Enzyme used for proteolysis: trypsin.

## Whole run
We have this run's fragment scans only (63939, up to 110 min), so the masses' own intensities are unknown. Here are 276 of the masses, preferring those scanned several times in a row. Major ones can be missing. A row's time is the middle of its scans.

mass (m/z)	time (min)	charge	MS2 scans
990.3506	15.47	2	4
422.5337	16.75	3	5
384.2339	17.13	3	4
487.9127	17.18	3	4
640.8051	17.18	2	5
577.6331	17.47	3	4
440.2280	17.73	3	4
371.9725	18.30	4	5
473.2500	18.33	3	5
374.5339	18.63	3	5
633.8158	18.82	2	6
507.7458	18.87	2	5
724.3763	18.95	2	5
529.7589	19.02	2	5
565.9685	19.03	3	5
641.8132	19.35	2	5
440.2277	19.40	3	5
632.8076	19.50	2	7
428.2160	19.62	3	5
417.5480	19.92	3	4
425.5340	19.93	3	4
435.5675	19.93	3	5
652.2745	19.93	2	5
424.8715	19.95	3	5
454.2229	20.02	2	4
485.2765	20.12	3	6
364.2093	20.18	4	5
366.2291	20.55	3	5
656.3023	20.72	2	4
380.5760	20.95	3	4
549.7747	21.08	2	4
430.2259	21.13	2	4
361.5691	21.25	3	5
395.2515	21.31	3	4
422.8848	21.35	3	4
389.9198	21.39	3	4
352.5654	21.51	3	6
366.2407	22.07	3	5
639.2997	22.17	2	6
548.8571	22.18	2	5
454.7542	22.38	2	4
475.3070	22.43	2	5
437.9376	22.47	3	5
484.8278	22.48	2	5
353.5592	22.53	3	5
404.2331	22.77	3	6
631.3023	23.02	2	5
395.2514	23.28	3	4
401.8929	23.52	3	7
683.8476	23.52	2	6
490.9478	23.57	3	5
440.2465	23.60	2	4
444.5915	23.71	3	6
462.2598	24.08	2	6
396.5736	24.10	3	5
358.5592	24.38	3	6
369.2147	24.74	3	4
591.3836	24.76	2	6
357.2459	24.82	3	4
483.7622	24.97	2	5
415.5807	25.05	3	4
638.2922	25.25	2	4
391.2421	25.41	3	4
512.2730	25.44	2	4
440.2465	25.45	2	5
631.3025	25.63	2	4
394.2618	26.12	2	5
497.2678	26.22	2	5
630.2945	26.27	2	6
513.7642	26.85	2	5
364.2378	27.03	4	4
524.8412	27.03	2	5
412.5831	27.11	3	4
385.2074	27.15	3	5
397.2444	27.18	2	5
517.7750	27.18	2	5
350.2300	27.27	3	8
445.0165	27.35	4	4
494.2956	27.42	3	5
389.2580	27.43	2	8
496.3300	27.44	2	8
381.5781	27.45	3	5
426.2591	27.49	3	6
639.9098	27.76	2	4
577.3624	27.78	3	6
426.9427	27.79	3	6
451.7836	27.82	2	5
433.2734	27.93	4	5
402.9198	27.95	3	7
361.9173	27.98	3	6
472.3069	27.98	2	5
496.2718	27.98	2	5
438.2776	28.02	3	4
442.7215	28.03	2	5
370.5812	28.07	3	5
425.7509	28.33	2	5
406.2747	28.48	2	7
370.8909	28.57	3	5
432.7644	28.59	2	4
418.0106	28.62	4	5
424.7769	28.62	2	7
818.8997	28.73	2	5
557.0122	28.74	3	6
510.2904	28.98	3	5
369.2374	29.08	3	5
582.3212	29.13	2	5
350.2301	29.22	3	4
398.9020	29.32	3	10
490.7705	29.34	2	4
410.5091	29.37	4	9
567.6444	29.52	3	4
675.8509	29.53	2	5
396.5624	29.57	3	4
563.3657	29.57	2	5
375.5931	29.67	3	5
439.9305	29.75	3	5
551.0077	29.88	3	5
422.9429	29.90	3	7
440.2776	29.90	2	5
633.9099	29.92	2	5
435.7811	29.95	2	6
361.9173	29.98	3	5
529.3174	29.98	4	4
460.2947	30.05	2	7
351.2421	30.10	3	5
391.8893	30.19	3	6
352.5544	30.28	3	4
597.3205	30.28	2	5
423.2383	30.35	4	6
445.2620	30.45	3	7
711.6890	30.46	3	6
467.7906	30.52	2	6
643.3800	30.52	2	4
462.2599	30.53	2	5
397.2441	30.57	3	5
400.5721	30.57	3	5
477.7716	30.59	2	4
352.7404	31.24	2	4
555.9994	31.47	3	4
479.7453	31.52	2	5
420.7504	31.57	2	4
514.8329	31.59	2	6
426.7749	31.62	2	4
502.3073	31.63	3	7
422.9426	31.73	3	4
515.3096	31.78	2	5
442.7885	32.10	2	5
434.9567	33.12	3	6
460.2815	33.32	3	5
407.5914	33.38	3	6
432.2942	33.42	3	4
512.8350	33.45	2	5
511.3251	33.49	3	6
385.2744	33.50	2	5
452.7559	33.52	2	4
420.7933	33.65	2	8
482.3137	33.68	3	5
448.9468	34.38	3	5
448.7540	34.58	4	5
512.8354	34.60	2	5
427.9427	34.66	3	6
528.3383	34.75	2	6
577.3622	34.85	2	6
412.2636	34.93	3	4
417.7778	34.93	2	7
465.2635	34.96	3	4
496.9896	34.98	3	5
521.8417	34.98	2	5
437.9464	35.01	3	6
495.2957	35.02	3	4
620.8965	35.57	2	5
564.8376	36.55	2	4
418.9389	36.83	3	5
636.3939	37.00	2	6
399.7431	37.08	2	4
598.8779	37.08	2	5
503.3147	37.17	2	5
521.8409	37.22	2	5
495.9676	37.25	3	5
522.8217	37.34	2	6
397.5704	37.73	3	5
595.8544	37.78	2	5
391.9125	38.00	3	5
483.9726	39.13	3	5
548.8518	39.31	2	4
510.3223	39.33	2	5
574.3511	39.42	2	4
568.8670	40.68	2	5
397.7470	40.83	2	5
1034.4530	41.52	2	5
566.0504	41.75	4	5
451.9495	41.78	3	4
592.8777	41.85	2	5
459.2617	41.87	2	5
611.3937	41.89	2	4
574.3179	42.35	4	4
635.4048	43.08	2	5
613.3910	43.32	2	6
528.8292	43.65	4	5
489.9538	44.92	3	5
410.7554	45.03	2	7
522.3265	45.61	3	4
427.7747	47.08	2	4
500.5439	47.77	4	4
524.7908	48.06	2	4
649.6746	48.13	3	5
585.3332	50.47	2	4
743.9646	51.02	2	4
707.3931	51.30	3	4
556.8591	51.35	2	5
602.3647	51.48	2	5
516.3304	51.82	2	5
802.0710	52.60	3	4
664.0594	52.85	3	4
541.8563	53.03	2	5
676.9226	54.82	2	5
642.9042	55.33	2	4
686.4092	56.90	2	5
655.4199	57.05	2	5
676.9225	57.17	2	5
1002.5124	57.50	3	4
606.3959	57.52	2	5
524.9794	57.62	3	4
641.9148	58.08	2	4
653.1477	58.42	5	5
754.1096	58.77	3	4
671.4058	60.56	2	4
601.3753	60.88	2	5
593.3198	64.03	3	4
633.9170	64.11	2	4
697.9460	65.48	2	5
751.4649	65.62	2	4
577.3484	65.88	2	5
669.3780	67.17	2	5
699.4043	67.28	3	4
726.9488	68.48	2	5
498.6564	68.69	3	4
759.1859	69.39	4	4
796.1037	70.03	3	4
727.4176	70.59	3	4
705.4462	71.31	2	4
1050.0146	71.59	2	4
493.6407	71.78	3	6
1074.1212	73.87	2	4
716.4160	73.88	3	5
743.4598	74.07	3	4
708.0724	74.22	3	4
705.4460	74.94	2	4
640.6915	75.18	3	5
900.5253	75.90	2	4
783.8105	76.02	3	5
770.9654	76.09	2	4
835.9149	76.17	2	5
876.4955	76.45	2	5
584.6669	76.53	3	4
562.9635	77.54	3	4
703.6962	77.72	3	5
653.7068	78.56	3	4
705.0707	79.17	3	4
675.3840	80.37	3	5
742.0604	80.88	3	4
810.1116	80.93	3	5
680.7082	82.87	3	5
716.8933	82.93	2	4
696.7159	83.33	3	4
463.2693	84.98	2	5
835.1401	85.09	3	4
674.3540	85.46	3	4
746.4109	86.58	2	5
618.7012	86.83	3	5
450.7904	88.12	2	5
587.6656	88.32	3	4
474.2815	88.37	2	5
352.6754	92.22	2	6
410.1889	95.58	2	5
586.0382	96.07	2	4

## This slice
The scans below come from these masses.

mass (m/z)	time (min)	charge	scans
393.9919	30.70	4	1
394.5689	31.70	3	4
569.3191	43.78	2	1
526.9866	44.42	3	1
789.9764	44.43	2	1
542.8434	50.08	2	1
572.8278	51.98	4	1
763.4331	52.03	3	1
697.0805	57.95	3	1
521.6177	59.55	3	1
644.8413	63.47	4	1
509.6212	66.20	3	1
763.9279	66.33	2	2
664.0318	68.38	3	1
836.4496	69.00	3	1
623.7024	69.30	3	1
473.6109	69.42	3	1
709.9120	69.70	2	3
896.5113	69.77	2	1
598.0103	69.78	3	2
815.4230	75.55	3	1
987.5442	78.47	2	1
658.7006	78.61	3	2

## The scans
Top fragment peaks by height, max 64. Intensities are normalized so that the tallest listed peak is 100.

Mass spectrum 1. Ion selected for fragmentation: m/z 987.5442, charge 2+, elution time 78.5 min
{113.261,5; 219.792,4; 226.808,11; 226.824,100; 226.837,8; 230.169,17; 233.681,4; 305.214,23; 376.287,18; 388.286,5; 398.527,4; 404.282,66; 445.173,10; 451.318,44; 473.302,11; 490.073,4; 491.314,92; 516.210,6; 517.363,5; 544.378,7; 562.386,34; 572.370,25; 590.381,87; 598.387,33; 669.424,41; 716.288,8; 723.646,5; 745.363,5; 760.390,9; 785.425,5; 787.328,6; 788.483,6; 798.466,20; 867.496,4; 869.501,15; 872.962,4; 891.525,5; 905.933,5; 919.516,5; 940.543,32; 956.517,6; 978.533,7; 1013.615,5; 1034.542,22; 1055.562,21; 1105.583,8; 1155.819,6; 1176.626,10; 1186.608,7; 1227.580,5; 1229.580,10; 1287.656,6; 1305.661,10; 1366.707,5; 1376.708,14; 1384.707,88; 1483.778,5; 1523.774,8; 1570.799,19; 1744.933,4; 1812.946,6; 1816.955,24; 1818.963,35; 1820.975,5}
Sequence: (tmtpro)-VSVPTMDAAEAFK(tmtpro) [secure]
Marked peaks:
{113.261,5 ?; 219.792,4 ?; 226.808,11 ?; 226.824,100 ?; 226.837,8 ?; 230.169,17 ?; 233.681,4 ?; 305.214,23 cleaved tag; 376.287,18 a1; 388.286,5 ?; 398.527,4 ?; 404.282,66 b1; 445.173,10 int. PTMD; 451.318,44 y1; 473.302,11 b2-H2O; 490.073,4 ?; 491.314,92 b2; 516.210,6 int. PTMDA; 517.363,5 ?; 544.378,7 ?; 562.386,34 a3; 572.370,25 b3-H2O; 590.381,87 b3; 598.387,33 y2; 669.424,41 y3; 716.288,8 ?; 723.646,5 ?; 745.363,5 ?; 760.390,9 ?; 785.425,5 ?; 787.328,6 ?; 788.483,6 b5; 798.466,20 y4; 867.496,4 ?; 869.501,15 y5; 872.962,4 ?; 891.525,5 a6; 905.933,5 ?; 919.516,5 b6; 940.543,32 y6; 956.517,6 ?; 978.533,7 precursor-H2O^2; 1013.615,5 ?; 1034.542,22 b7; 1055.562,21 y7; 1105.583,8 b8; 1155.819,6 ?; 1176.626,10 b9; 1186.608,7 y8; 1227.580,5 ?; 1229.580,10 ?; 1287.656,6 y9; 1305.661,10 b10; 1366.707,5 y10-H2O; 1376.708,14 b11; 1384.707,88 y10; 1483.778,5 y11; 1523.774,8 b12; 1570.799,19 y12; 1744.933,4 ?; 1812.946,6 ?; 1816.955,24 ?; 1818.963,35 ?; 1820.975,5 ?}

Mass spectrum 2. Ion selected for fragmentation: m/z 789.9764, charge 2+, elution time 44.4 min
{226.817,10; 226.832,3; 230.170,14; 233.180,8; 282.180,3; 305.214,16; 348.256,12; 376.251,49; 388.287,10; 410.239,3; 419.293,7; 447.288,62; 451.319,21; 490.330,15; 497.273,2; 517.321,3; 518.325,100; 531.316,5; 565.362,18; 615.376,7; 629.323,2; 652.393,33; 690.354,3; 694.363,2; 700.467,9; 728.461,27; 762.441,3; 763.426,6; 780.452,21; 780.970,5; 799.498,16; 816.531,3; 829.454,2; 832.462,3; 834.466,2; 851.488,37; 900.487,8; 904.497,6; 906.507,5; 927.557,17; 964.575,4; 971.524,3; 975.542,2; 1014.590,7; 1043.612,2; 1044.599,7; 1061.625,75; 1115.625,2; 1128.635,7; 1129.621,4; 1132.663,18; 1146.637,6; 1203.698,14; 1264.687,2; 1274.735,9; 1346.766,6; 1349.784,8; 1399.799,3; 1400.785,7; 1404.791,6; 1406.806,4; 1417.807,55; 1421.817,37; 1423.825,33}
Sequence: (tmtpro)-AAAPIAQSNK(tmtpro) [secure]
Marked peaks:
{226.817,10 ?; 226.832,3 ?; 230.170,14 ?; 233.180,8 ?; 282.180,3 int. API; 305.214,16 cleaved tag; 348.256,12 a1; 376.251,49 b1; 388.287,10 ?; 410.239,3 int. PIAQ; 419.293,7 a2; 447.288,62 b2; 451.319,21 y1; 490.330,15 a3; 497.273,2 int. PIAQS; 517.321,3 ?; 518.325,100 b3; 531.316,5 y7^2; 565.362,18 y2; 615.376,7 b4; 629.323,2 ?; 652.393,33 y3; 690.354,3 ?; 694.363,2 ?; 700.467,9 a5; 728.461,27 b5; 762.441,3 y4-H2O; 763.426,6 y4-NH3; 780.452,21 y4; 780.970,5 precursor-H2O^2; 799.498,16 b6; 816.531,3 ?; 829.454,2 ?; 832.462,3 ?; 834.466,2 y5-NH3; 851.488,37 y5; 900.487,8 ?; 904.497,6 ?; 906.507,5 ?; 927.557,17 b7; 964.575,4 y6; 971.524,3 ?; 975.542,2 ?; 1014.590,7 b8; 1043.612,2 y7-H2O; 1044.599,7 y7-NH3; 1061.625,75 y7; 1115.625,2 ?; 1128.635,7 b9; 1129.621,4 ?; 1132.663,18 y8; 1146.637,6 ?; 1203.698,14 y9; 1264.687,2 ?; 1274.735,9 ?; 1346.766,6 ?; 1349.784,8 ?; 1399.799,3 ?; 1400.785,7 ?; 1404.791,6 ?; 1406.806,4 ?; 1417.807,55 ?; 1421.817,37 ?; 1423.825,33 ?}

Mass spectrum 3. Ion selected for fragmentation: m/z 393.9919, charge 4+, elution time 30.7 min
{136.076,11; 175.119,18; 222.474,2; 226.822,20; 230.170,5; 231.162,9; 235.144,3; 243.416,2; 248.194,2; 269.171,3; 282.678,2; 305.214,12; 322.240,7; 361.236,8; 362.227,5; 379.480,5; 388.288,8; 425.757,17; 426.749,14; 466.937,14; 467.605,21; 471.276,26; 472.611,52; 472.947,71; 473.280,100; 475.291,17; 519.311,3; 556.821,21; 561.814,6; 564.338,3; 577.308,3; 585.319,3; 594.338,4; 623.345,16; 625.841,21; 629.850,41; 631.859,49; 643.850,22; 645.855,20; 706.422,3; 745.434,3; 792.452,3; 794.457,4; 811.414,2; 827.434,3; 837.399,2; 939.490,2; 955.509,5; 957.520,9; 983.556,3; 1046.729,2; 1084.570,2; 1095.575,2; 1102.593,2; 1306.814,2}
Sequence: (tmtpro)-RYVENK(tmtpro)R [secure]
Marked peaks:
{136.076,11 Imm-Y; 175.119,18 y1; 222.474,2 ?; 226.822,20 ?; 230.170,5 ?; 231.162,9 b1^2; 235.144,3 ?; 243.416,2 ?; 248.194,2 ?; 269.171,3 ?; 282.678,2 ?; 305.214,12 cleaved tag; 322.240,7 ?; 361.236,8 y3^2; 362.227,5 b3^2; 379.480,5 ?; 388.288,8 ?; 425.757,17 y4^2; 426.749,14 b4^2; 466.937,14 ?; 467.605,21 ?; 471.276,26 ?; 472.611,52 ?; 472.947,71 ?; 473.280,100 ?; 475.291,17 y5^2; 519.311,3 ?; 556.821,21 y6^2; 561.814,6 ?; 564.338,3 ?; 577.308,3 ?; 585.319,3 ?; 594.338,4 ?; 623.345,16 ?; 625.841,21 ?; 629.850,41 ?; 631.859,49 ?; 643.850,22 ?; 645.855,20 ?; 706.422,3 b3-NH3; 745.434,3 ?; 792.452,3 ?; 794.457,4 ?; 811.414,2 ?; 827.434,3 ?; 837.399,2 ?; 939.490,2 ?; 955.509,5 ?; 957.520,9 ?; 983.556,3 ?; 1046.729,2 ?; 1084.570,2 ?; 1095.575,2 ?; 1102.593,2 ?; 1306.814,2 ?}

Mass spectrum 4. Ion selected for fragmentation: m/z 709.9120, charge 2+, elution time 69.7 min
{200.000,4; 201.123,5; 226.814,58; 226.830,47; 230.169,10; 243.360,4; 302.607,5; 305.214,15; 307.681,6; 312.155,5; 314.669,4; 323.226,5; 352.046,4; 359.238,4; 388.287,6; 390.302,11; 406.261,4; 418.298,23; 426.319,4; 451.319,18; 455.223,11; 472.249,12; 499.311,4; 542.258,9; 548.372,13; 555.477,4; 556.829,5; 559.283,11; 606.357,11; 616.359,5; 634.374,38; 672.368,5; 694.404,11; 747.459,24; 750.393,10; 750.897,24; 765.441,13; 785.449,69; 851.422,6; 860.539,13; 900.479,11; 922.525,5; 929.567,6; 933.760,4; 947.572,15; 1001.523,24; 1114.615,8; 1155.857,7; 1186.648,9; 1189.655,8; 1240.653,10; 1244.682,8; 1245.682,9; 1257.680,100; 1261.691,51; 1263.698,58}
Sequence: (tmtpro)-LTDIISPAER [secure]
Marked peaks:
{200.000,4 ?; 201.123,5 ?; 226.814,58 ?; 226.830,47 ?; 230.169,10 ?; 243.360,4 ?; 302.607,5 ?; 305.214,15 cleaved tag; 307.681,6 ?; 312.155,5 ?; 314.669,4 ?; 323.226,5 ?; 352.046,4 ?; 359.238,4 ?; 388.287,6 ?; 390.302,11 a1; 406.261,4 ?; 418.298,23 b1; 426.319,4 ?; 451.319,18 ?; 455.223,11 y4-NH3; 472.249,12 y4; 499.311,4 ?; 542.258,9 y5-NH3; 548.372,13 ?; 555.477,4 ?; 556.829,5 ?; 559.283,11 y5; 606.357,11 ?; 616.359,5 b3-H2O; 634.374,38 b3; 672.368,5 y6; 694.404,11 ?; 747.459,24 b4; 750.393,10 ?; 750.897,24 ?; 765.441,13 ?; 785.449,69 y7; 851.422,6 ?; 860.539,13 b5; 900.479,11 y8; 922.525,5 ?; 929.567,6 b6-H2O; 933.760,4 ?; 947.572,15 b6; 1001.523,24 y9; 1114.615,8 ?; 1155.857,7 ?; 1186.648,9 ?; 1189.655,8 ?; 1240.653,10 ?; 1244.682,8 ?; 1245.682,9 ?; 1257.680,100 ?; 1261.691,51 ?; 1263.698,58 ?}

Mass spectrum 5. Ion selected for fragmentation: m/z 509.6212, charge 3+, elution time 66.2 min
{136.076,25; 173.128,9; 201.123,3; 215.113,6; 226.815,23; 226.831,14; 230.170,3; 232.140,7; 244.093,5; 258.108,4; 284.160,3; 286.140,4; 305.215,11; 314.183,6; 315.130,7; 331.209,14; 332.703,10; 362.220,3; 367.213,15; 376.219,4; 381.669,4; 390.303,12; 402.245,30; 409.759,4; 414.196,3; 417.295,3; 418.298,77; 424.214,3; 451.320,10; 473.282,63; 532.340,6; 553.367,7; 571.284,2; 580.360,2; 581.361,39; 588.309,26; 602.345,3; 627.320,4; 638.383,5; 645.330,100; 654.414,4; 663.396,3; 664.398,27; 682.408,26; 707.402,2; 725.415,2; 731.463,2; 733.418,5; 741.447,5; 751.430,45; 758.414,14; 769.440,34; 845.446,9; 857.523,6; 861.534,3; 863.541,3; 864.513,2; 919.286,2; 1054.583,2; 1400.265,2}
Sequence: (tmtpro)-LYTSLGDAAVGR [secure]
Marked peaks:
{136.076,25 Imm-Y; 173.128,9 int. SL-CO; 201.123,3 int. SL; 215.113,6 y2-NH3; 226.815,23 ?; 226.831,14 ?; 230.170,3 ?; 232.140,7 y2; 244.093,5 int. GDA; 258.108,4 int. DAA; 284.160,3 ?; 286.140,4 int. LGD; 305.215,11 cleaved tag; 314.183,6 y3-NH3; 315.130,7 int. GDAA; 331.209,14 y3; 332.703,10 ?; 362.220,3 ?; 367.213,15 ?; 376.219,4 ?; 381.669,4 ?; 390.303,12 a1; 402.245,30 y4; 409.759,4 ?; 414.196,3 ?; 417.295,3 ?; 418.298,77 b1; 424.214,3 ?; 451.320,10 ?; 473.282,63 y5; 532.340,6 ?; 553.367,7 a2; 571.284,2 y6-NH3; 580.360,2 ?; 581.361,39 b2; 588.309,26 y6; 602.345,3 ?; 627.320,4 y7-H2O; 638.383,5 ?; 645.330,100 y7; 654.414,4 a3; 663.396,3 ?; 664.398,27 b3-H2O; 682.408,26 b3; 707.402,2 ?; 725.415,2 ?; 731.463,2 ?; 733.418,5 ?; 741.447,5 a4; 751.430,45 b4-H2O; 758.414,14 y8; 769.440,34 b4; 845.446,9 y9; 857.523,6 ?; 861.534,3 ?; 863.541,3 ?; 864.513,2 b5-H2O; 919.286,2 ?; 1054.583,2 ?; 1400.265,2 ?}

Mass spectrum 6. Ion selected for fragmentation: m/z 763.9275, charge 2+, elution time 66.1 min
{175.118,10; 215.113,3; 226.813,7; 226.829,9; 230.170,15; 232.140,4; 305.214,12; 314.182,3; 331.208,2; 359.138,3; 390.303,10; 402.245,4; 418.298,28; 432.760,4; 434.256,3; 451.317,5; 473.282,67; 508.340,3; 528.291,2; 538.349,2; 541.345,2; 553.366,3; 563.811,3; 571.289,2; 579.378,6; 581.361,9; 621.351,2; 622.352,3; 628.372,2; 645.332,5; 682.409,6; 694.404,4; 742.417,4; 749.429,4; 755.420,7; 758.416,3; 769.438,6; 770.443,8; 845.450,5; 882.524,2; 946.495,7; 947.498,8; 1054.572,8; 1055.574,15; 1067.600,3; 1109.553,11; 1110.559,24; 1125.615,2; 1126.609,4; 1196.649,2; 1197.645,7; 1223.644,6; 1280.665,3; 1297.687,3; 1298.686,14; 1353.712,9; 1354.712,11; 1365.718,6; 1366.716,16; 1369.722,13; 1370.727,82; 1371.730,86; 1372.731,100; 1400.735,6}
Same neutral mass as scan 5, in a different charge state and at about the same time. The peaks in common include that scan's b4, y2, y3, y4, y5, y7, y8 and y9.
Sequence: (tmtpro)-LYTSLGDAAVGR [secure]
Marked peaks:
{175.118,10 y1; 215.113,3 y2-NH3; 226.813,7 ?; 226.829,9 ?; 230.170,15 ?; 232.140,4 y2; 305.214,12 cleaved tag; 314.182,3 y3-NH3; 331.208,2 y3; 359.138,3 ?; 390.303,10 a1; 402.245,4 y4; 418.298,28 b1; 432.760,4 ?; 434.256,3 ?; 451.317,5 ?; 473.282,67 y5; 508.340,3 ?; 528.291,2 ?; 538.349,2 ?; 541.345,2 ?; 553.366,3 a2; 563.811,3 ?; 571.289,2 ?; 579.378,6 ?; 581.361,9 b2; 621.351,2 ?; 622.352,3 ?; 628.372,2 ?; 645.332,5 y7; 682.409,6 b3; 694.404,4 ?; 742.417,4 ?; 749.429,4 ?; 755.420,7 precursor-NH3^2; 758.416,3 y8; 769.438,6 b4; 770.443,8 ?; 845.450,5 y9; 882.524,2 b5; 946.495,7 y10; 947.498,8 ?; 1054.572,8 b7; 1055.574,15 ?; 1067.600,3 ?; 1109.553,11 y11; 1110.559,24 ?; 1125.615,2 b8; 1126.609,4 ?; 1196.649,2 b9; 1197.645,7 ?; 1223.644,6 ?; 1280.665,3 ?; 1297.687,3 ?; 1298.686,14 ?; 1353.712,9 ?; 1354.712,11 ?; 1365.718,6 ?; 1366.716,16 ?; 1369.722,13 ?; 1370.727,82 ?; 1371.730,86 ?; 1372.731,100 ?; 1400.735,6 ?}

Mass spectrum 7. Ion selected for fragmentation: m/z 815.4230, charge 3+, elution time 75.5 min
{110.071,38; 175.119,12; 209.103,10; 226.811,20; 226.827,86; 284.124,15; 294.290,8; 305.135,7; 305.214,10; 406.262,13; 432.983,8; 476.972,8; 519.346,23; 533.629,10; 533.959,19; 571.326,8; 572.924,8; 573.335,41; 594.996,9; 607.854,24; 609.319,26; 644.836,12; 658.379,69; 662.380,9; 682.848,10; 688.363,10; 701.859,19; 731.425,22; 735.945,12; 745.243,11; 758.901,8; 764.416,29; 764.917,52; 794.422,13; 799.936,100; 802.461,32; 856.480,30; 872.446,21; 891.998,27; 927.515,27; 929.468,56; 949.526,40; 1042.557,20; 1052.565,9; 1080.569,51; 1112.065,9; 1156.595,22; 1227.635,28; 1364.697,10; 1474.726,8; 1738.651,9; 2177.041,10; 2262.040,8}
Sequence: (tmtpro)-TLPDAFMHANIGPSDSPITR [secure]
Marked peaks:
{110.071,38 Imm-H; 175.119,12 y1; 209.103,10 int. HA; 226.811,20 ?; 226.827,86 ?; 284.124,15 int. PDA; 294.290,8 ?; 305.135,7 ?; 305.214,10 cleaved tag; 406.262,13 b1; 432.983,8 ?; 476.972,8 ?; 519.346,23 b2; 533.629,10 ?; 533.959,19 ?; 571.326,8 ?; 572.924,8 ?; 573.335,41 y5; 594.996,9 ?; 607.854,24 ?; 609.319,26 b8^2; 644.836,12 b9^2; 658.379,69 ?; 662.380,9 ?; 682.848,10 y13^2; 688.363,10 y6; 701.859,19 b10^2; 731.425,22 b4; 735.945,12 ?; 745.243,11 ?; 758.901,8 ?; 764.416,29 ?; 764.917,52 ?; 794.422,13 ?; 799.936,100 ?; 802.461,32 b5; 856.480,30 ?; 872.446,21 y8; 891.998,27 ?; 927.515,27 ?; 929.468,56 y9; 949.526,40 b6; 1042.557,20 y10; 1052.565,9 ?; 1080.569,51 b7; 1112.065,9 ?; 1156.595,22 y11; 1227.635,28 y12; 1364.697,10 y13; 1474.726,8 ?; 1738.651,9 ?; 2177.041,10 ?; 2262.040,8 ?}

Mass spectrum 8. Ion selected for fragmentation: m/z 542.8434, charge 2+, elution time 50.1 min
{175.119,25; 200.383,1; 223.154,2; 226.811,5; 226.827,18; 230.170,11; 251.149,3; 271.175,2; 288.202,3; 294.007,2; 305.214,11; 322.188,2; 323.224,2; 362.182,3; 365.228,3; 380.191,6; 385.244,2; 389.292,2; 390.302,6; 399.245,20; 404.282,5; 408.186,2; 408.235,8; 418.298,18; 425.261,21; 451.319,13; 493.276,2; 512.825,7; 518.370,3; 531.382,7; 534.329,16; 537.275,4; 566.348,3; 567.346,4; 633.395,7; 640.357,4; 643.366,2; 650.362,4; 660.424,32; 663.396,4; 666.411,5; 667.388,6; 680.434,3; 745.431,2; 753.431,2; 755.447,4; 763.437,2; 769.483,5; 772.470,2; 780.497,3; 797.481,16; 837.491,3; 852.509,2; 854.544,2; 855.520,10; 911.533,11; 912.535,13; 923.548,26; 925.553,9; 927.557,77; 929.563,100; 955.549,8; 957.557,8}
Sequence: no reliable match

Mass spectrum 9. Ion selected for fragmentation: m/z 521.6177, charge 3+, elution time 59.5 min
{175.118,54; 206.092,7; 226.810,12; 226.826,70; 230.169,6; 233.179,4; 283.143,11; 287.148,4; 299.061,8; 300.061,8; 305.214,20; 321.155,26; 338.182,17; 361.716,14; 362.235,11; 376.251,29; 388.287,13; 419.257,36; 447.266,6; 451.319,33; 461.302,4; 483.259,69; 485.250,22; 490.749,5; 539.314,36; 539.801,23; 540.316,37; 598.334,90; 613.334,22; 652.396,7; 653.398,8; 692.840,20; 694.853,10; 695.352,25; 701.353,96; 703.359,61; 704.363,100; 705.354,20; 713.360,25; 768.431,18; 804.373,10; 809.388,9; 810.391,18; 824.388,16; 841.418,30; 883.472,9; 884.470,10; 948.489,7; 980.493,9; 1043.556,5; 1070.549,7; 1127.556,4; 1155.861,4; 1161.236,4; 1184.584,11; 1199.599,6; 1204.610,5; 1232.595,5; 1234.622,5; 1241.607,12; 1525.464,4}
Sequence: (tmtpro)-GGFRQDLFYR [secure]
Marked peaks:
{175.118,54 y1; 206.092,7 ?; 226.810,12 ?; 226.826,70 ?; 230.169,6 ?; 233.179,4 ?; 283.143,11 ?; 287.148,4 ?; 299.061,8 ?; 300.061,8 ?; 305.214,20 cleaved tag; 321.155,26 y2-NH3; 338.182,17 y2; 361.716,14 b4^2; 362.235,11 b1; 376.251,29 ?; 388.287,13 ?; 419.257,36 b2; 447.266,6 ?; 451.319,33 ?; 461.302,4 ?; 483.259,69 b6^2; 485.250,22 y3; 490.749,5 y7-NH3^2; 539.314,36 ?; 539.801,23 b7^2; 540.316,37 ?; 598.334,90 y4; 613.334,22 b8^2; 652.396,7 ?; 653.398,8 ?; 692.840,20 ?; 694.853,10 ?; 695.352,25 y5-H2O; 701.353,96 ?; 703.359,61 ?; 704.363,100 ?; 705.354,20 ?; 713.360,25 y5; 768.431,18 ?; 804.373,10 ?; 809.388,9 ?; 810.391,18 ?; 824.388,16 y6-NH3; 841.418,30 y6; 883.472,9 ?; 884.470,10 ?; 948.489,7 b6-NH3; 980.493,9 y7-NH3; 1043.556,5 ?; 1070.549,7 ?; 1127.556,4 y8-NH3; 1155.861,4 ?; 1161.236,4 ?; 1184.584,11 y9-NH3; 1199.599,6 ?; 1204.610,5 ?; 1232.595,5 ?; 1234.622,5 ?; 1241.607,12 ?; 1525.464,4 ?}

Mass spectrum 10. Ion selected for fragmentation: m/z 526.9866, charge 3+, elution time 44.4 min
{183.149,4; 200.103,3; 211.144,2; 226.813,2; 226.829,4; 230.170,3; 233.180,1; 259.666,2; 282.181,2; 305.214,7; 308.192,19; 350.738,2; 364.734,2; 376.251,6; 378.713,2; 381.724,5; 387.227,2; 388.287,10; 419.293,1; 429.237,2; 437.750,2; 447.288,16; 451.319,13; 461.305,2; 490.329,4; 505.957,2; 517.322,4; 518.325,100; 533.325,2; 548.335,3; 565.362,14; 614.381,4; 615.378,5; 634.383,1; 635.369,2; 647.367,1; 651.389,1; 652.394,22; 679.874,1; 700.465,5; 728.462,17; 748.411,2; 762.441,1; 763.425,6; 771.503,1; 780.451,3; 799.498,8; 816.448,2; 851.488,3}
The same neutral mass as scan 2, at another charge and at about the same time. Shared peaks include scan 2's b4, b5, b6, y1, y2, y3, y4 and y5.
Sequence: (tmtpro)-AAAPIAQSNK(tmtpro) [secure]
Marked peaks:
{183.149,4 int. PI-CO; 200.103,3 int. AQ; 211.144,2 int. PI; 226.813,2 ?; 226.829,4 ?; 230.170,3 ?; 233.180,1 ?; 259.666,2 ?; 282.181,2 int. API; 305.214,7 cleaved tag; 308.192,19 ?; 350.738,2 ?; 364.734,2 ?; 376.251,6 b1; 378.713,2 ?; 381.724,5 y4-H2O^2; 387.227,2 ?; 388.287,10 ?; 419.293,1 a2; 429.237,2 ?; 437.750,2 ?; 447.288,16 b2; 451.319,13 y1; 461.305,2 ?; 490.329,4 a3; 505.957,2 ?; 517.322,4 ?; 518.325,100 b3; 533.325,2 ?; 548.335,3 y2-NH3; 565.362,14 y2; 614.381,4 ?; 615.378,5 b4; 634.383,1 y3-H2O; 635.369,2 y3-NH3; 647.367,1 ?; 651.389,1 ?; 652.394,22 y3; 679.874,1 ?; 700.465,5 a5; 728.462,17 b5; 748.411,2 ?; 762.441,1 y4-H2O; 763.425,6 y4-NH3; 771.503,1 a6; 780.451,3 y4; 799.498,8 b6; 816.448,2 ?; 851.488,3 y5}

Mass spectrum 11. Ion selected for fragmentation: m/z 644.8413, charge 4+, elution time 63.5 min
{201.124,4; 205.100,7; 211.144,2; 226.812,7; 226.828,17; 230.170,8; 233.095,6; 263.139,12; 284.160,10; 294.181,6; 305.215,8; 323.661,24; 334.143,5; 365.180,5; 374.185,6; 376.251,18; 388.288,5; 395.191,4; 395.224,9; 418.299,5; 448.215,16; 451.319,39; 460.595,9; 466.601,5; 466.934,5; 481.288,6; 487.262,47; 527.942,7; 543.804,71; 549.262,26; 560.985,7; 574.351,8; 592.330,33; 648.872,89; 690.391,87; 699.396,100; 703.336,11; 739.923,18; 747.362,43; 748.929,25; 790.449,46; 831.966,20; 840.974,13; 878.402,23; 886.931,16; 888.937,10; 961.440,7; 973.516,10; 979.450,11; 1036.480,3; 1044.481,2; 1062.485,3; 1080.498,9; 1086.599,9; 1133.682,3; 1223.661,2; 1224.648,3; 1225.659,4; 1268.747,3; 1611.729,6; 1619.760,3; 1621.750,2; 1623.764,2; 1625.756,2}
Sequence: (tmtpro)-HRYPDLPITVTTMTPTGSER [secure]
Marked peaks:
{201.124,4 int. TV; 205.100,7 int. TM-CO; 211.144,2 int. LP; 226.812,7 ?; 226.828,17 ?; 230.170,8 ?; 233.095,6 int. TM; 263.139,12 ?; 284.160,10 ?; 294.181,6 ?; 305.215,8 cleaved tag; 323.661,24 y6^2; 334.143,5 int. TTM; 365.180,5 y7-H2O^2; 374.185,6 y7^2; 376.251,18 ?; 388.288,5 ?; 395.191,4 ?; 395.224,9 b7^3; 418.299,5 ?; 448.215,16 y4; 451.319,39 ?; 460.595,9 ?; 466.601,5 b9^3; 466.934,5 b9^3 iso1; 481.288,6 ?; 487.262,47 b5^2; 527.942,7 ?; 543.804,71 b6^2; 549.262,26 y5; 560.985,7 ?; 574.351,8 ?; 592.330,33 b7^2; 648.872,89 b8^2; 690.391,87 b9-H2O^2; 699.396,100 b9^2; 703.336,11 ?; 739.923,18 b10-H2O^2; 747.362,43 y7; 748.929,25 b10^2; 790.449,46 b11-H2O^2; 831.966,20 ?; 840.974,13 b12-H2O^2; 878.402,23 y8; 886.931,16 ?; 888.937,10 ?; 961.440,7 y9-H2O; 973.516,10 b5; 979.450,11 y9; 1036.480,3 ?; 1044.481,2 ?; 1062.485,3 y10-H2O; 1080.498,9 y10; 1086.599,9 b6; 1133.682,3 ?; 1223.661,2 ?; 1224.648,3 ?; 1225.659,4 ?; 1268.747,3 ?; 1611.729,6 ?; 1619.760,3 ?; 1621.750,2 ?; 1623.764,2 ?; 1625.756,2 ?}

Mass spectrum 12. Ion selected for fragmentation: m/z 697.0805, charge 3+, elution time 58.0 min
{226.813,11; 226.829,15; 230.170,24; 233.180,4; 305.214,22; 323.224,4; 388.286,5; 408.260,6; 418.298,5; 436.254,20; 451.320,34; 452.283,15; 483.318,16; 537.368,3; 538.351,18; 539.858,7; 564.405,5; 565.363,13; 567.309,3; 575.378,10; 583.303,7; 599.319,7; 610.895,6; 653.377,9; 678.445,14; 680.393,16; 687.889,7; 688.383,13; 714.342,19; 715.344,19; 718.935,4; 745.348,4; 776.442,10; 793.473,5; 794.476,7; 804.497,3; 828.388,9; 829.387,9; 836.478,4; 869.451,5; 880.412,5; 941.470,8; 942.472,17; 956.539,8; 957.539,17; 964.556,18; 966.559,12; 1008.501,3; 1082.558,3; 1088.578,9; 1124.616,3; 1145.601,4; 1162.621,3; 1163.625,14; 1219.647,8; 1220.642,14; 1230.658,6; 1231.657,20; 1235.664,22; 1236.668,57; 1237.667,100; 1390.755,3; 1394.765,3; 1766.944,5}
Sequence: (tmtpro)-IK(tmtpro)DLAATDN(deam)SK(tmtpro) [secure]
Marked peaks:
{226.813,11 ?; 226.829,15 ?; 230.170,24 ?; 233.180,4 ?; 305.214,22 cleaved tag; 323.224,4 ?; 388.286,5 ?; 408.260,6 ?; 418.298,5 b1; 436.254,20 ?; 451.320,34 y1; 452.283,15 ?; 483.318,16 b3^2; 537.368,3 ?; 538.351,18 y2; 539.858,7 b4^2; 564.405,5 ?; 565.363,13 ?; 567.309,3 ?; 575.378,10 b5^2; 583.303,7 ?; 599.319,7 ?; 610.895,6 b6^2; 653.377,9 y3; 678.445,14 ?; 680.393,16 ?; 687.889,7 ?; 688.383,13 ?; 714.342,19 ?; 715.344,19 ?; 718.935,4 b8^2; 745.348,4 ?; 776.442,10 b9^2; 793.473,5 ?; 794.476,7 ?; 804.497,3 ?; 828.388,9 ?; 829.387,9 ?; 836.478,4 y10^2; 869.451,5 y5; 880.412,5 ?; 941.470,8 ?; 942.472,17 ?; 956.539,8 ?; 957.539,17 ?; 964.556,18 ?; 966.559,12 ?; 1008.501,3 ?; 1082.558,3 ?; 1088.578,9 ?; 1124.616,3 y8; 1145.601,4 ?; 1162.621,3 ?; 1163.625,14 ?; 1219.647,8 ?; 1220.642,14 ?; 1230.658,6 ?; 1231.657,20 ?; 1235.664,22 ?; 1236.668,57 ?; 1237.667,100 ?; 1390.755,3 ?; 1394.765,3 ?; 1766.944,5 ?}

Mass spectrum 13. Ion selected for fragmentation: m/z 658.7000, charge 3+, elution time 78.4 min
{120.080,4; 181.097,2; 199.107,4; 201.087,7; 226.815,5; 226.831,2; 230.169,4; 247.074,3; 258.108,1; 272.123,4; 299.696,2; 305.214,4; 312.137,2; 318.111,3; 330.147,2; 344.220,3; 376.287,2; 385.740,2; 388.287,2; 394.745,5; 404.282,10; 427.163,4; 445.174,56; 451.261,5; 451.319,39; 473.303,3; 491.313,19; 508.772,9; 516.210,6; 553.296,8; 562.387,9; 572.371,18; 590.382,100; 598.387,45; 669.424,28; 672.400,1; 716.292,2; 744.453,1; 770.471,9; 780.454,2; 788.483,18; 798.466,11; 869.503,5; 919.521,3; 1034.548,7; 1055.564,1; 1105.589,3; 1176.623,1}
Same neutral mass as scan 1, in a different charge state and at about the same time. Shared peaks include scan 1's b8, b9, y1, y2, y3, y4, y5 and y7.
Sequence: (tmtpro)-VSVPTMDAAEAFK(tmtpro) [secure]
Marked peaks:
{120.080,4 Imm-F; 181.097,2 int. PT-H2O; 199.107,4 int. PT; 201.087,7 int. AE; 226.815,5 ?; 226.831,2 ?; 230.169,4 ?; 247.074,3 int. MD; 258.108,1 int. DAA; 272.123,4 int. AAE; 299.696,2 y2^2; 305.214,4 cleaved tag; 312.137,2 int. PTM-H2O; 318.111,3 int. MDA; 330.147,2 int. PTM; 344.220,3 ?; 376.287,2 a1; 385.740,2 ?; 388.287,2 ?; 394.745,5 ?; 404.282,10 b1; 427.163,4 ?; 445.174,56 int. PTMD; 451.261,5 ?; 451.319,39 y1; 473.303,3 b2-H2O; 491.313,19 b2; 508.772,9 ?; 516.210,6 int. PTMDA; 553.296,8 ?; 562.387,9 a3; 572.371,18 b3-H2O; 590.382,100 b3; 598.387,45 y2; 669.424,28 y3; 672.400,1 ?; 716.292,2 ?; 744.453,1 ?; 770.471,9 b5-H2O; 780.454,2 y4-H2O; 788.483,18 b5; 798.466,11 y4; 869.503,5 y5; 919.521,3 b6; 1034.548,7 b7; 1055.564,1 y7; 1105.589,3 b8; 1176.623,1 b9}

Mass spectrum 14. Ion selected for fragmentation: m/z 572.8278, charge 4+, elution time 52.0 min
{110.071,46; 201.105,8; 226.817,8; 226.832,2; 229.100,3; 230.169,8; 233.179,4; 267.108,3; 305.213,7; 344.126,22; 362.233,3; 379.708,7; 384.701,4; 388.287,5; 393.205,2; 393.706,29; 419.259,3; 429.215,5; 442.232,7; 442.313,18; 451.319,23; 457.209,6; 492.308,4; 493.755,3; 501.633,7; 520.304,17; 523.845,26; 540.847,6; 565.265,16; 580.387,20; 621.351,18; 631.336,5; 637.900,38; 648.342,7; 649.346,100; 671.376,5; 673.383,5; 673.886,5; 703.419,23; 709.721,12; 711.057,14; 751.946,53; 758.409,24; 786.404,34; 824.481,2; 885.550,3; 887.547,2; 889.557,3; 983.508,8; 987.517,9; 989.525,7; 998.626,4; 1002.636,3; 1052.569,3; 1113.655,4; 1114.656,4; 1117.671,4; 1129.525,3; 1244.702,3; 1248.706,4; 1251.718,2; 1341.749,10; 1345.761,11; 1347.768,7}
Sequence: (tmtpro)-GGTEHPMDLYK(tmtpro)K(tmtpro) [secure]
Marked peaks:
{110.071,46 Imm-H; 201.105,8 int. PM-CO; 226.817,8 ?; 226.832,2 ?; 229.100,3 int. PM; 230.169,8 ?; 233.179,4 ?; 267.108,3 int. EH; 305.213,7 cleaved tag; 344.126,22 int. PMD; 362.233,3 b1; 379.708,7 ?; 384.701,4 b5-H2O^2; 388.287,5 ?; 393.205,2 ?; 393.706,29 b5^2; 419.259,3 b2; 429.215,5 ?; 442.232,7 b6^2; 442.313,18 y2^2; 451.319,23 y1; 457.209,6 int. PMDL; 492.308,4 a3; 493.755,3 ?; 501.633,7 y7^3; 520.304,17 b3; 523.845,26 y3^2; 540.847,6 ?; 565.265,16 b8^2; 580.387,20 y4^2; 621.351,18 a4; 631.336,5 b4-H2O; 637.900,38 y5^2; 648.342,7 ?; 649.346,100 b4; 671.376,5 ?; 673.383,5 ?; 673.886,5 ?; 703.419,23 y6^2; 709.721,12 ?; 711.057,14 ?; 751.946,53 y7^2; 758.409,24 a5; 786.404,34 b5; 824.481,2 int. DLYK(tmtpro); 885.550,3 ?; 887.547,2 ?; 889.557,3 ?; 983.508,8 ?; 987.517,9 ?; 989.525,7 ?; 998.626,4 ?; 1002.636,3 ?; 1052.569,3 int. PMDLYK(tmtpro); 1113.655,4 ?; 1114.656,4 ?; 1117.671,4 ?; 1129.525,3 b8; 1244.702,3 ?; 1248.706,4 ?; 1251.718,2 ?; 1341.749,10 ?; 1345.761,11 ?; 1347.768,7 ?}

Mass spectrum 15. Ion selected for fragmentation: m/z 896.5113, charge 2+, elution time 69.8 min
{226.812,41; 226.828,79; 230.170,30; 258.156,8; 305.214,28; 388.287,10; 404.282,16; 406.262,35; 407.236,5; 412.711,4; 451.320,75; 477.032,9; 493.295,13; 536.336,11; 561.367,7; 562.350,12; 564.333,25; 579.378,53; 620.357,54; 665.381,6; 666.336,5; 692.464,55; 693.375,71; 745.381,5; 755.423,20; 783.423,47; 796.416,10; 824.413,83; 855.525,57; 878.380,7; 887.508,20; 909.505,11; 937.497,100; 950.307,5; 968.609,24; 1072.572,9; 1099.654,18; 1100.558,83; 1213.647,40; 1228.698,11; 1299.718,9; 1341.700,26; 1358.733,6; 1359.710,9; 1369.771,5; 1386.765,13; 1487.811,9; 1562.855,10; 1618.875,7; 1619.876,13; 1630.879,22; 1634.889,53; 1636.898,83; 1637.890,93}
Sequence: (tmtpro)-TSAEMLYLQK(tmtpro) [secure]
Marked peaks:
{226.812,41 ?; 226.828,79 ?; 230.170,30 ?; 258.156,8 ?; 305.214,28 cleaved tag; 388.287,10 ?; 404.282,16 ?; 406.262,35 b1; 407.236,5 ?; 412.711,4 ?; 451.320,75 y1; 477.032,9 ?; 493.295,13 b2; 536.336,11 a3; 561.367,7 y2-H2O; 562.350,12 y2-NH3; 564.333,25 b3; 579.378,53 y2; 620.357,54 ?; 665.381,6 a4; 666.336,5 ?; 692.464,55 y3; 693.375,71 b4; 745.381,5 ?; 755.423,20 ?; 783.423,47 ?; 796.416,10 a5; 824.413,83 b5; 855.525,57 y4; 878.380,7 ?; 887.508,20 precursor-H2O^2; 909.505,11 a6; 937.497,100 b6; 950.307,5 ?; 968.609,24 y5; 1072.572,9 a7; 1099.654,18 y6; 1100.558,83 b7; 1213.647,40 b8; 1228.698,11 y7; 1299.718,9 y8; 1341.700,26 b9; 1358.733,6 ?; 1359.710,9 ?; 1369.771,5 ?; 1386.765,13 y9; 1487.811,9 ?; 1562.855,10 ?; 1618.875,7 ?; 1619.876,13 ?; 1630.879,22 ?; 1634.889,53 ?; 1636.898,83 ?; 1637.890,93 ?}

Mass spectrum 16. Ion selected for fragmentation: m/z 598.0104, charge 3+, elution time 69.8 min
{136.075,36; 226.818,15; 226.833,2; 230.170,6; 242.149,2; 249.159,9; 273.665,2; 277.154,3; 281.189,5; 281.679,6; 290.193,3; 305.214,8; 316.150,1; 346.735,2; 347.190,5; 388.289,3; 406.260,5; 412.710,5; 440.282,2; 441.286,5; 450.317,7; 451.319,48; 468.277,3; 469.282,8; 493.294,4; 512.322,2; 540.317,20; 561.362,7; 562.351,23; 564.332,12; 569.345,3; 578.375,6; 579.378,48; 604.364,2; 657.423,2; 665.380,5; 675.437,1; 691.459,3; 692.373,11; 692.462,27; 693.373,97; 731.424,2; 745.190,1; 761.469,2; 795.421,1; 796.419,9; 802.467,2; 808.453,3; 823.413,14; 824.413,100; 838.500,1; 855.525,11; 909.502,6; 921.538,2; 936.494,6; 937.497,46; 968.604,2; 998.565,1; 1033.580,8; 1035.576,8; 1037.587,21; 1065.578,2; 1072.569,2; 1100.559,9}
Same neutral mass as scan 15, in a different charge state and at about the same time. Shared peaks include that scan's b5, b6, b7, y1, y2, y3, y4 and y5.
Sequence: (tmtpro)-TSAEMLYLQK(tmtpro) [secure]
Marked peaks:
{136.075,36 Imm-Y; 226.818,15 ?; 226.833,2 ?; 230.170,6 ?; 242.149,2 int. LQ; 249.159,9 int. LY-CO; 273.665,2 ?; 277.154,3 int. LY; 281.189,5 ?; 281.679,6 y2-NH3^2; 290.193,3 y2^2; 305.214,8 cleaved tag; 316.150,1 ?; 346.735,2 y3^2; 347.190,5 ?; 388.289,3 ?; 406.260,5 b1; 412.710,5 ?; 440.282,2 ?; 441.286,5 ?; 450.317,7 ?; 451.319,48 y1; 468.277,3 ?; 469.282,8 ?; 493.294,4 b2; 512.322,2 ?; 540.317,20 ?; 561.362,7 ?; 562.351,23 y2-NH3; 564.332,12 b3; 569.345,3 ?; 578.375,6 ?; 579.378,48 y2; 604.364,2 ?; 657.423,2 ?; 665.380,5 a4; 675.437,1 y3-NH3; 691.459,3 ?; 692.373,11 ?; 692.462,27 y3; 693.373,97 b4; 731.424,2 ?; 745.190,1 ?; 761.469,2 ?; 795.421,1 ?; 796.419,9 a5; 802.467,2 ?; 808.453,3 ?; 823.413,14 ?; 824.413,100 b5; 838.500,1 y4-NH3; 855.525,11 y4; 909.502,6 a6; 921.538,2 ?; 936.494,6 ?; 937.497,46 b6; 968.604,2 y5; 998.565,1 ?; 1033.580,8 ?; 1035.576,8 ?; 1037.587,21 ?; 1065.578,2 ?; 1072.569,2 a7; 1100.559,9 b7}
Another precursor seems to contribute: (tmtpro)-EVAFGLVR, charge 2, m/z 597.86; its peaks: 604.364: b3 | 761.469: y7 | 808.453: b5 | 921.538: b6

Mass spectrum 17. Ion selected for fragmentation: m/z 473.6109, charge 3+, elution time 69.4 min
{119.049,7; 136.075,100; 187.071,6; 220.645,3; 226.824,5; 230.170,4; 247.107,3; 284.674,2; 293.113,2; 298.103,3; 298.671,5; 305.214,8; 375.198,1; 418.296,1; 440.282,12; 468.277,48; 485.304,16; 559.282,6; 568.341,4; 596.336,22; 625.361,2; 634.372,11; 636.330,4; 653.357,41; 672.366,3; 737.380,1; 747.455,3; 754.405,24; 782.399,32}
Same neutral mass as scan 4, in a different charge state and at about the same time. Shared peaks include that scan's b1, b3, b4, y5 and y6.
Sequence: (tmtpro)-LTDIISPAER [probable]
Marked peaks:
{119.049,7 ?; 136.075,100 ?; 187.071,6 ?; 220.645,3 ?; 226.824,5 ?; 230.170,4 ?; 247.107,3 ?; 284.674,2 ?; 293.113,2 ?; 298.103,3 ?; 298.671,5 ?; 305.214,8 cleaved tag; 375.198,1 y3; 418.296,1 b1; 440.282,12 ?; 468.277,48 ?; 485.304,16 ?; 559.282,6 y5; 568.341,4 ?; 596.336,22 ?; 625.361,2 ?; 634.372,11 b3; 636.330,4 ?; 653.357,41 ?; 672.366,3 y6; 737.380,1 ?; 747.455,3 b4; 754.405,24 ?; 782.399,32 ?}

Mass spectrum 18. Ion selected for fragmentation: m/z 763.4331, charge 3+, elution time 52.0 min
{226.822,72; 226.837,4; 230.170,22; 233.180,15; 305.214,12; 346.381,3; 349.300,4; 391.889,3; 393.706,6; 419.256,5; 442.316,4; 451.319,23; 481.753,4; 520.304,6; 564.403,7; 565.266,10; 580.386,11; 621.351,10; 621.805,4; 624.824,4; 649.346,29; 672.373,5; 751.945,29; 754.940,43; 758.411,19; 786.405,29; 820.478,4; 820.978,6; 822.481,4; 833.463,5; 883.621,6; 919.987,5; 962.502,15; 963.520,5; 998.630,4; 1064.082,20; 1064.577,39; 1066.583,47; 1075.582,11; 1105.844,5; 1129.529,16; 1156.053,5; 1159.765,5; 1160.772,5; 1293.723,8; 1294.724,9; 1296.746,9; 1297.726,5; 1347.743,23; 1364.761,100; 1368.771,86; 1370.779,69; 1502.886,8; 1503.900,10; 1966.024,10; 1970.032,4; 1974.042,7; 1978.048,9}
The same neutral mass as scan 14, at another charge and at about the same time. Shared peaks include that scan's b5, b5^2, b8, b8^2, y1, y2^2, y4^2 and y7^2.
Sequence: (tmtpro)-GGTEHPMDLYK(tmtpro)K(tmtpro) [secure]
Marked peaks:
{226.822,72 ?; 226.837,4 ?; 230.170,22 ?; 233.180,15 ?; 305.214,12 cleaved tag; 346.381,3 ?; 349.300,4 ?; 391.889,3 ?; 393.706,6 b5^2; 419.256,5 b2; 442.316,4 y2^2; 451.319,23 y1; 481.753,4 ?; 520.304,6 b3; 564.403,7 ?; 565.266,10 b8^2; 580.386,11 y4^2; 621.351,10 a4; 621.805,4 b9^2; 624.824,4 ?; 649.346,29 b4; 672.373,5 ?; 751.945,29 y7^2; 754.940,43 ?; 758.411,19 a5; 786.405,29 b5; 820.478,4 y8^2; 820.978,6 y8^2 iso1; 822.481,4 ?; 833.463,5 ?; 883.621,6 y2; 919.987,5 ?; 962.502,15 ?; 963.520,5 ?; 998.630,4 ?; 1064.082,20 ?; 1064.577,39 ?; 1066.583,47 ?; 1075.582,11 ?; 1105.844,5 ?; 1129.529,16 b8; 1156.053,5 ?; 1159.765,5 y4; 1160.772,5 y4 iso1; 1293.723,8 ?; 1294.724,9 ?; 1296.746,9 ?; 1297.726,5 ?; 1347.743,23 ?; 1364.761,100 ?; 1368.771,86 ?; 1370.779,69 ?; 1502.886,8 y7; 1503.900,10 y7 iso1; 1966.024,10 ?; 1970.032,4 ?; 1974.042,7 ?; 1978.048,9 ?}

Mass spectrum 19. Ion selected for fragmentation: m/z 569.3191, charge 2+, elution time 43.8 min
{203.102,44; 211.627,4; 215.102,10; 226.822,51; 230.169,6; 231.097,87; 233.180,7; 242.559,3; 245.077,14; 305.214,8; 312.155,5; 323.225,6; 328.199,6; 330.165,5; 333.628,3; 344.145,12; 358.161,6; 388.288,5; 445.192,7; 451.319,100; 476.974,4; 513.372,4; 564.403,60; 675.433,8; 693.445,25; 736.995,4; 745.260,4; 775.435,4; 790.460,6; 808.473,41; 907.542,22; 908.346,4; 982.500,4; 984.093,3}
Sequence: TEVDELK(tmtpro) [secure]
Marked peaks:
{203.102,44 a2; 211.627,4 ?; 215.102,10 int. VD; 226.822,51 ?; 230.169,6 ?; 231.097,87 b2; 233.180,7 ?; 242.559,3 ?; 245.077,14 int. DE; 305.214,8 cleaved tag; 312.155,5 b3-H2O; 323.225,6 ?; 328.199,6 ?; 330.165,5 b3; 333.628,3 ?; 344.145,12 int. EVD; 358.161,6 int. DEL; 388.288,5 ?; 445.192,7 b4; 451.319,100 y1; 476.974,4 ?; 513.372,4 ?; 564.403,60 y2; 675.433,8 y3-H2O; 693.445,25 y3; 736.995,4 ?; 745.260,4 ?; 775.435,4 ?; 790.460,6 y4-H2O; 808.473,41 y4; 907.542,22 y5; 908.346,4 ?; 982.500,4 ?; 984.093,3 ?}

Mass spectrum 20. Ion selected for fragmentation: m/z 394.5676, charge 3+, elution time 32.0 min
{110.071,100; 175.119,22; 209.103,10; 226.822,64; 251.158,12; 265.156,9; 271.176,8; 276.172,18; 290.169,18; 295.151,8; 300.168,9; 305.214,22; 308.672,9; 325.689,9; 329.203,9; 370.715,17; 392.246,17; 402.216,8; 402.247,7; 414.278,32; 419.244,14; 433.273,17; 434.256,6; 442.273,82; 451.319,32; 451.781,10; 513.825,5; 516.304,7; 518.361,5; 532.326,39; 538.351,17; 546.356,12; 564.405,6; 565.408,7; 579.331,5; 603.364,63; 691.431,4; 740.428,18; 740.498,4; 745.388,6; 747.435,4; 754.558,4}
Sequence: (tmtpro)-HHAIMLR [probable] or (tmtpro)-HHALMLR [outside chance]
Leucine and isoleucine cannot be told apart here.
Marked peaks (best match):
{110.071,100 Imm-H; 175.119,22 y1; 209.103,10 int. HA; 226.822,64 ?; 251.158,12 ?; 265.156,9 ?; 271.176,8 y2-NH3; 276.172,18 ?; 290.169,18 b2^2; 295.151,8 ?; 300.168,9 ?; 305.214,22 cleaved tag; 308.672,9 ?; 325.689,9 b3^2; 329.203,9 ?; 370.715,17 y6^2; 392.246,17 ?; 402.216,8 y3-NH3; 402.247,7 ?; 414.278,32 a1; 419.244,14 y3; 433.273,17 ?; 434.256,6 ?; 442.273,82 b1; 451.319,32 ?; 451.781,10 ?; 513.825,5 ?; 516.304,7 ?; 518.361,5 ?; 532.326,39 y4; 538.351,17 ?; 546.356,12 ?; 564.405,6 ?; 565.408,7 ?; 579.331,5 b2; 603.364,63 y5; 691.431,4 ?; 740.428,18 y6; 740.498,4 ?; 745.388,6 ?; 747.435,4 ?; 754.558,4 ?}

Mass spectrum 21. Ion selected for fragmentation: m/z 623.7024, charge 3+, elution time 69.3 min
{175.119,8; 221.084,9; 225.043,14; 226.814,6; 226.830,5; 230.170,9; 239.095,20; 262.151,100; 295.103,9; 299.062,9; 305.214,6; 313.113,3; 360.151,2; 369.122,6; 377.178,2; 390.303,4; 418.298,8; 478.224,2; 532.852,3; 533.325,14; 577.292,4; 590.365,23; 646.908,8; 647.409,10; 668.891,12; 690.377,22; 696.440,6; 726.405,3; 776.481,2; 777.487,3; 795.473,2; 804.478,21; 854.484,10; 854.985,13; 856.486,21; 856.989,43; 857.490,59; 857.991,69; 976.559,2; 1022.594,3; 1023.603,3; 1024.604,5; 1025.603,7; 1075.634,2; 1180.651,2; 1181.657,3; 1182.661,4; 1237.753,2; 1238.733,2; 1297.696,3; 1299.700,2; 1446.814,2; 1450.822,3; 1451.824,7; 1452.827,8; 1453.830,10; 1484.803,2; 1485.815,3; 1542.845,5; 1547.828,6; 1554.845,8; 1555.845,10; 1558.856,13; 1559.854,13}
Sequence: (tmtpro)-LDVK(tmtpro)DIVTDSR [secure]
Marked peaks:
{175.119,8 y1; 221.084,9 ?; 225.043,14 ?; 226.814,6 ?; 226.830,5 ?; 230.170,9 ?; 239.095,20 ?; 262.151,100 y2; 295.103,9 ?; 299.062,9 ?; 305.214,6 cleaved tag; 313.113,3 ?; 360.151,2 y3-NH3; 369.122,6 ?; 377.178,2 y3; 390.303,4 a1; 418.298,8 b1; 478.224,2 y4; 532.852,3 b4^2; 533.325,14 b2; 577.292,4 y5; 590.365,23 b5^2; 646.908,8 b6^2; 647.409,10 int. DVK(tmtpro); 668.891,12 y9^2; 690.377,22 y6; 696.440,6 b7^2; 726.405,3 y10^2; 776.481,2 ?; 777.487,3 ?; 795.473,2 b9-H2O^2; 804.478,21 b9^2; 854.484,10 ?; 854.985,13 ?; 856.486,21 ?; 856.989,43 ?; 857.490,59 ?; 857.991,69 ?; 976.559,2 ?; 1022.594,3 ?; 1023.603,3 ?; 1024.604,5 ?; 1025.603,7 ?; 1075.634,2 ?; 1180.651,2 ?; 1181.657,3 ?; 1182.661,4 ?; 1237.753,2 ?; 1238.733,2 ?; 1297.696,3 ?; 1299.700,2 ?; 1446.814,2 ?; 1450.822,3 ?; 1451.824,7 ?; 1452.827,8 ?; 1453.830,10 ?; 1484.803,2 ?; 1485.815,3 ?; 1542.845,5 ?; 1547.828,6 ?; 1554.845,8 ?; 1555.845,10 ?; 1558.856,13 ?; 1559.854,13 ?}

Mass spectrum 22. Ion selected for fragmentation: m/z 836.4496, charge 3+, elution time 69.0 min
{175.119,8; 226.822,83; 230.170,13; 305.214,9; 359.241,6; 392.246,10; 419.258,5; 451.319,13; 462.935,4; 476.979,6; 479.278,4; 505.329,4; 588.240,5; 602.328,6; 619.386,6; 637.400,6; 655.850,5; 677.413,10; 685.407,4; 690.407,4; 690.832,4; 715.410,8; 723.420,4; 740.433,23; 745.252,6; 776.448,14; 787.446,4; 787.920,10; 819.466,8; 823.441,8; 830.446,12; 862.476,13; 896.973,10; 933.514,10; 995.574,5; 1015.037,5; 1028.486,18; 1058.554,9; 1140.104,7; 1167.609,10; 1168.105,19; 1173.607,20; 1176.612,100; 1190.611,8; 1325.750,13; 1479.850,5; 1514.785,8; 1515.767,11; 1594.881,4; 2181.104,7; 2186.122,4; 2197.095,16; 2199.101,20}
Sequence: (tmtpro)-SSMTTTDNK(tmtpro)AFLNELAR [secure]
Marked peaks:
{175.119,8 y1; 226.822,83 ?; 230.170,13 ?; 305.214,9 cleaved tag; 359.241,6 y3; 392.246,10 b1; 419.258,5 ?; 451.319,13 ?; 462.935,4 ?; 476.979,6 ?; 479.278,4 b2; 505.329,4 ?; 588.240,5 ?; 602.328,6 y5; 619.386,6 ?; 637.400,6 ?; 655.850,5 ?; 677.413,10 ?; 685.407,4 ?; 690.407,4 ?; 690.832,4 ?; 715.410,8 y6; 723.420,4 ?; 740.433,23 y10^2; 745.252,6 ?; 776.448,14 ?; 787.446,4 ?; 787.920,10 b9^2; 819.466,8 ?; 823.441,8 b10^2; 830.446,12 precursor-H2O^3; 862.476,13 y7; 896.973,10 b11^2; 933.514,10 y8; 995.574,5 ?; 1015.037,5 y15^2; 1028.486,18 b7; 1058.554,9 y16^2; 1140.104,7 ?; 1167.609,10 ?; 1168.105,19 ?; 1173.607,20 ?; 1176.612,100 ?; 1190.611,8 ?; 1325.750,13 ?; 1479.850,5 y10; 1514.785,8 ?; 1515.767,11 ?; 1594.881,4 y11; 2181.104,7 ?; 2186.122,4 ?; 2197.095,16 ?; 2199.101,20 ?}

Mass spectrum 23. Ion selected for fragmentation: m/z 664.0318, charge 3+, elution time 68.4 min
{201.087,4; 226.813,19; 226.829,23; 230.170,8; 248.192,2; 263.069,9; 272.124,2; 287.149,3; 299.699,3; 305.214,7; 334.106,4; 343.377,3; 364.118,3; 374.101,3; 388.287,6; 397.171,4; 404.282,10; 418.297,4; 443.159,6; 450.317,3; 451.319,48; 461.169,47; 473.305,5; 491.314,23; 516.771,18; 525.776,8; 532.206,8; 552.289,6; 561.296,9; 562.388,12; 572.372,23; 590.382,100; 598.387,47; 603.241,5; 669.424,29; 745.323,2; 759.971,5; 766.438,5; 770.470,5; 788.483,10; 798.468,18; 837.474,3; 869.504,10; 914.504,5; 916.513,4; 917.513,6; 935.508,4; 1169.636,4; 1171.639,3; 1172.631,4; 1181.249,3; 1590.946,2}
Relative to scan 13, this peptide measures about 16.00 Da heavier. Shared peaks include scan 13's b3, b5, y1, y2, y2^2, y3, y4 and y5. Moved by the same mass: that scan's b6 to 935.508.
Sequence: (tmtpro)-VSVPTM(ox)DAAEAFK(tmtpro) [secure]
Marked peaks:
{201.087,4 int. AE; 226.813,19 ?; 226.829,23 ?; 230.170,8 ?; 248.192,2 ?; 263.069,9 int. M(ox)D; 272.124,2 int. AAE; 287.149,3 ?; 299.699,3 y2^2; 305.214,7 cleaved tag; 334.106,4 int. M(ox)DA; 343.377,3 ?; 364.118,3 int. TM(ox)D; 374.101,3 ?; 388.287,6 ?; 397.171,4 ?; 404.282,10 b1; 418.297,4 ?; 443.159,6 ?; 450.317,3 ?; 451.319,48 y1; 461.169,47 int. PTM(ox)D; 473.305,5 b2-H2O; 491.314,23 b2; 516.771,18 ?; 525.776,8 ?; 532.206,8 int. PTM(ox)DA; 552.289,6 ?; 561.296,9 ?; 562.388,12 a3; 572.372,23 b3-H2O; 590.382,100 b3; 598.387,47 y2; 603.241,5 int. PTM(ox)DAA; 669.424,29 y3; 745.323,2 ?; 759.971,5 ?; 766.438,5 ?; 770.470,5 b5-H2O; 788.483,10 b5; 798.468,18 y4; 837.474,3 ?; 869.504,10 y5; 914.504,5 ?; 916.513,4 ?; 917.513,6 b6-H2O; 935.508,4 b6; 1169.636,4 ?; 1171.639,3 ?; 1172.631,4 ?; 1181.249,3 ?; 1590.946,2 ?}

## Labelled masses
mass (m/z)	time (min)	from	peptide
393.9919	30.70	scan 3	(tmtpro)-RYVENK(tmtpro)R
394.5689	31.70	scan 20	(tmtpro)-HHAIMLR
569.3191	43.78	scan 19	TEVDELK(tmtpro)
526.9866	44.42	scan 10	(tmtpro)-AAAPIAQSNK(tmtpro)
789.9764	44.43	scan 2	(tmtpro)-AAAPIAQSNK(tmtpro)
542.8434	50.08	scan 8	unassigned
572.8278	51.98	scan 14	(tmtpro)-GGTEHPMDLYK(tmtpro)K(tmtpro)
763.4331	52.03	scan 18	(tmtpro)-GGTEHPMDLYK(tmtpro)K(tmtpro)
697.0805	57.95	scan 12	(tmtpro)-IK(tmtpro)DLAATDN(deam)SK(tmtpro)
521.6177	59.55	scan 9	(tmtpro)-GGFRQDLFYR
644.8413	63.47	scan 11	(tmtpro)-HRYPDLPITVTTMTPTGSER
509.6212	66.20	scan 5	(tmtpro)-LYTSLGDAAVGR
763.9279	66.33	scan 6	(tmtpro)-LYTSLGDAAVGR
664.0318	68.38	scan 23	(tmtpro)-VSVPTM(ox)DAAEAFK(tmtpro)
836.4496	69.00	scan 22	(tmtpro)-SSMTTTDNK(tmtpro)AFLNELAR
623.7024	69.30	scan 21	(tmtpro)-LDVK(tmtpro)DIVTDSR
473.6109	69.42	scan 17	(tmtpro)-LTDIISPAER
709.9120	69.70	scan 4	(tmtpro)-LTDIISPAER
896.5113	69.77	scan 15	(tmtpro)-TSAEMLYLQK(tmtpro)
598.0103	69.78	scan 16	(tmtpro)-TSAEMLYLQK(tmtpro)
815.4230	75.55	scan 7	(tmtpro)-TLPDAFMHANIGPSDSPITR
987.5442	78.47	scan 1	(tmtpro)-VSVPTMDAAEAFK(tmtpro)
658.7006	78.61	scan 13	(tmtpro)-VSVPTMDAAEAFK(tmtpro)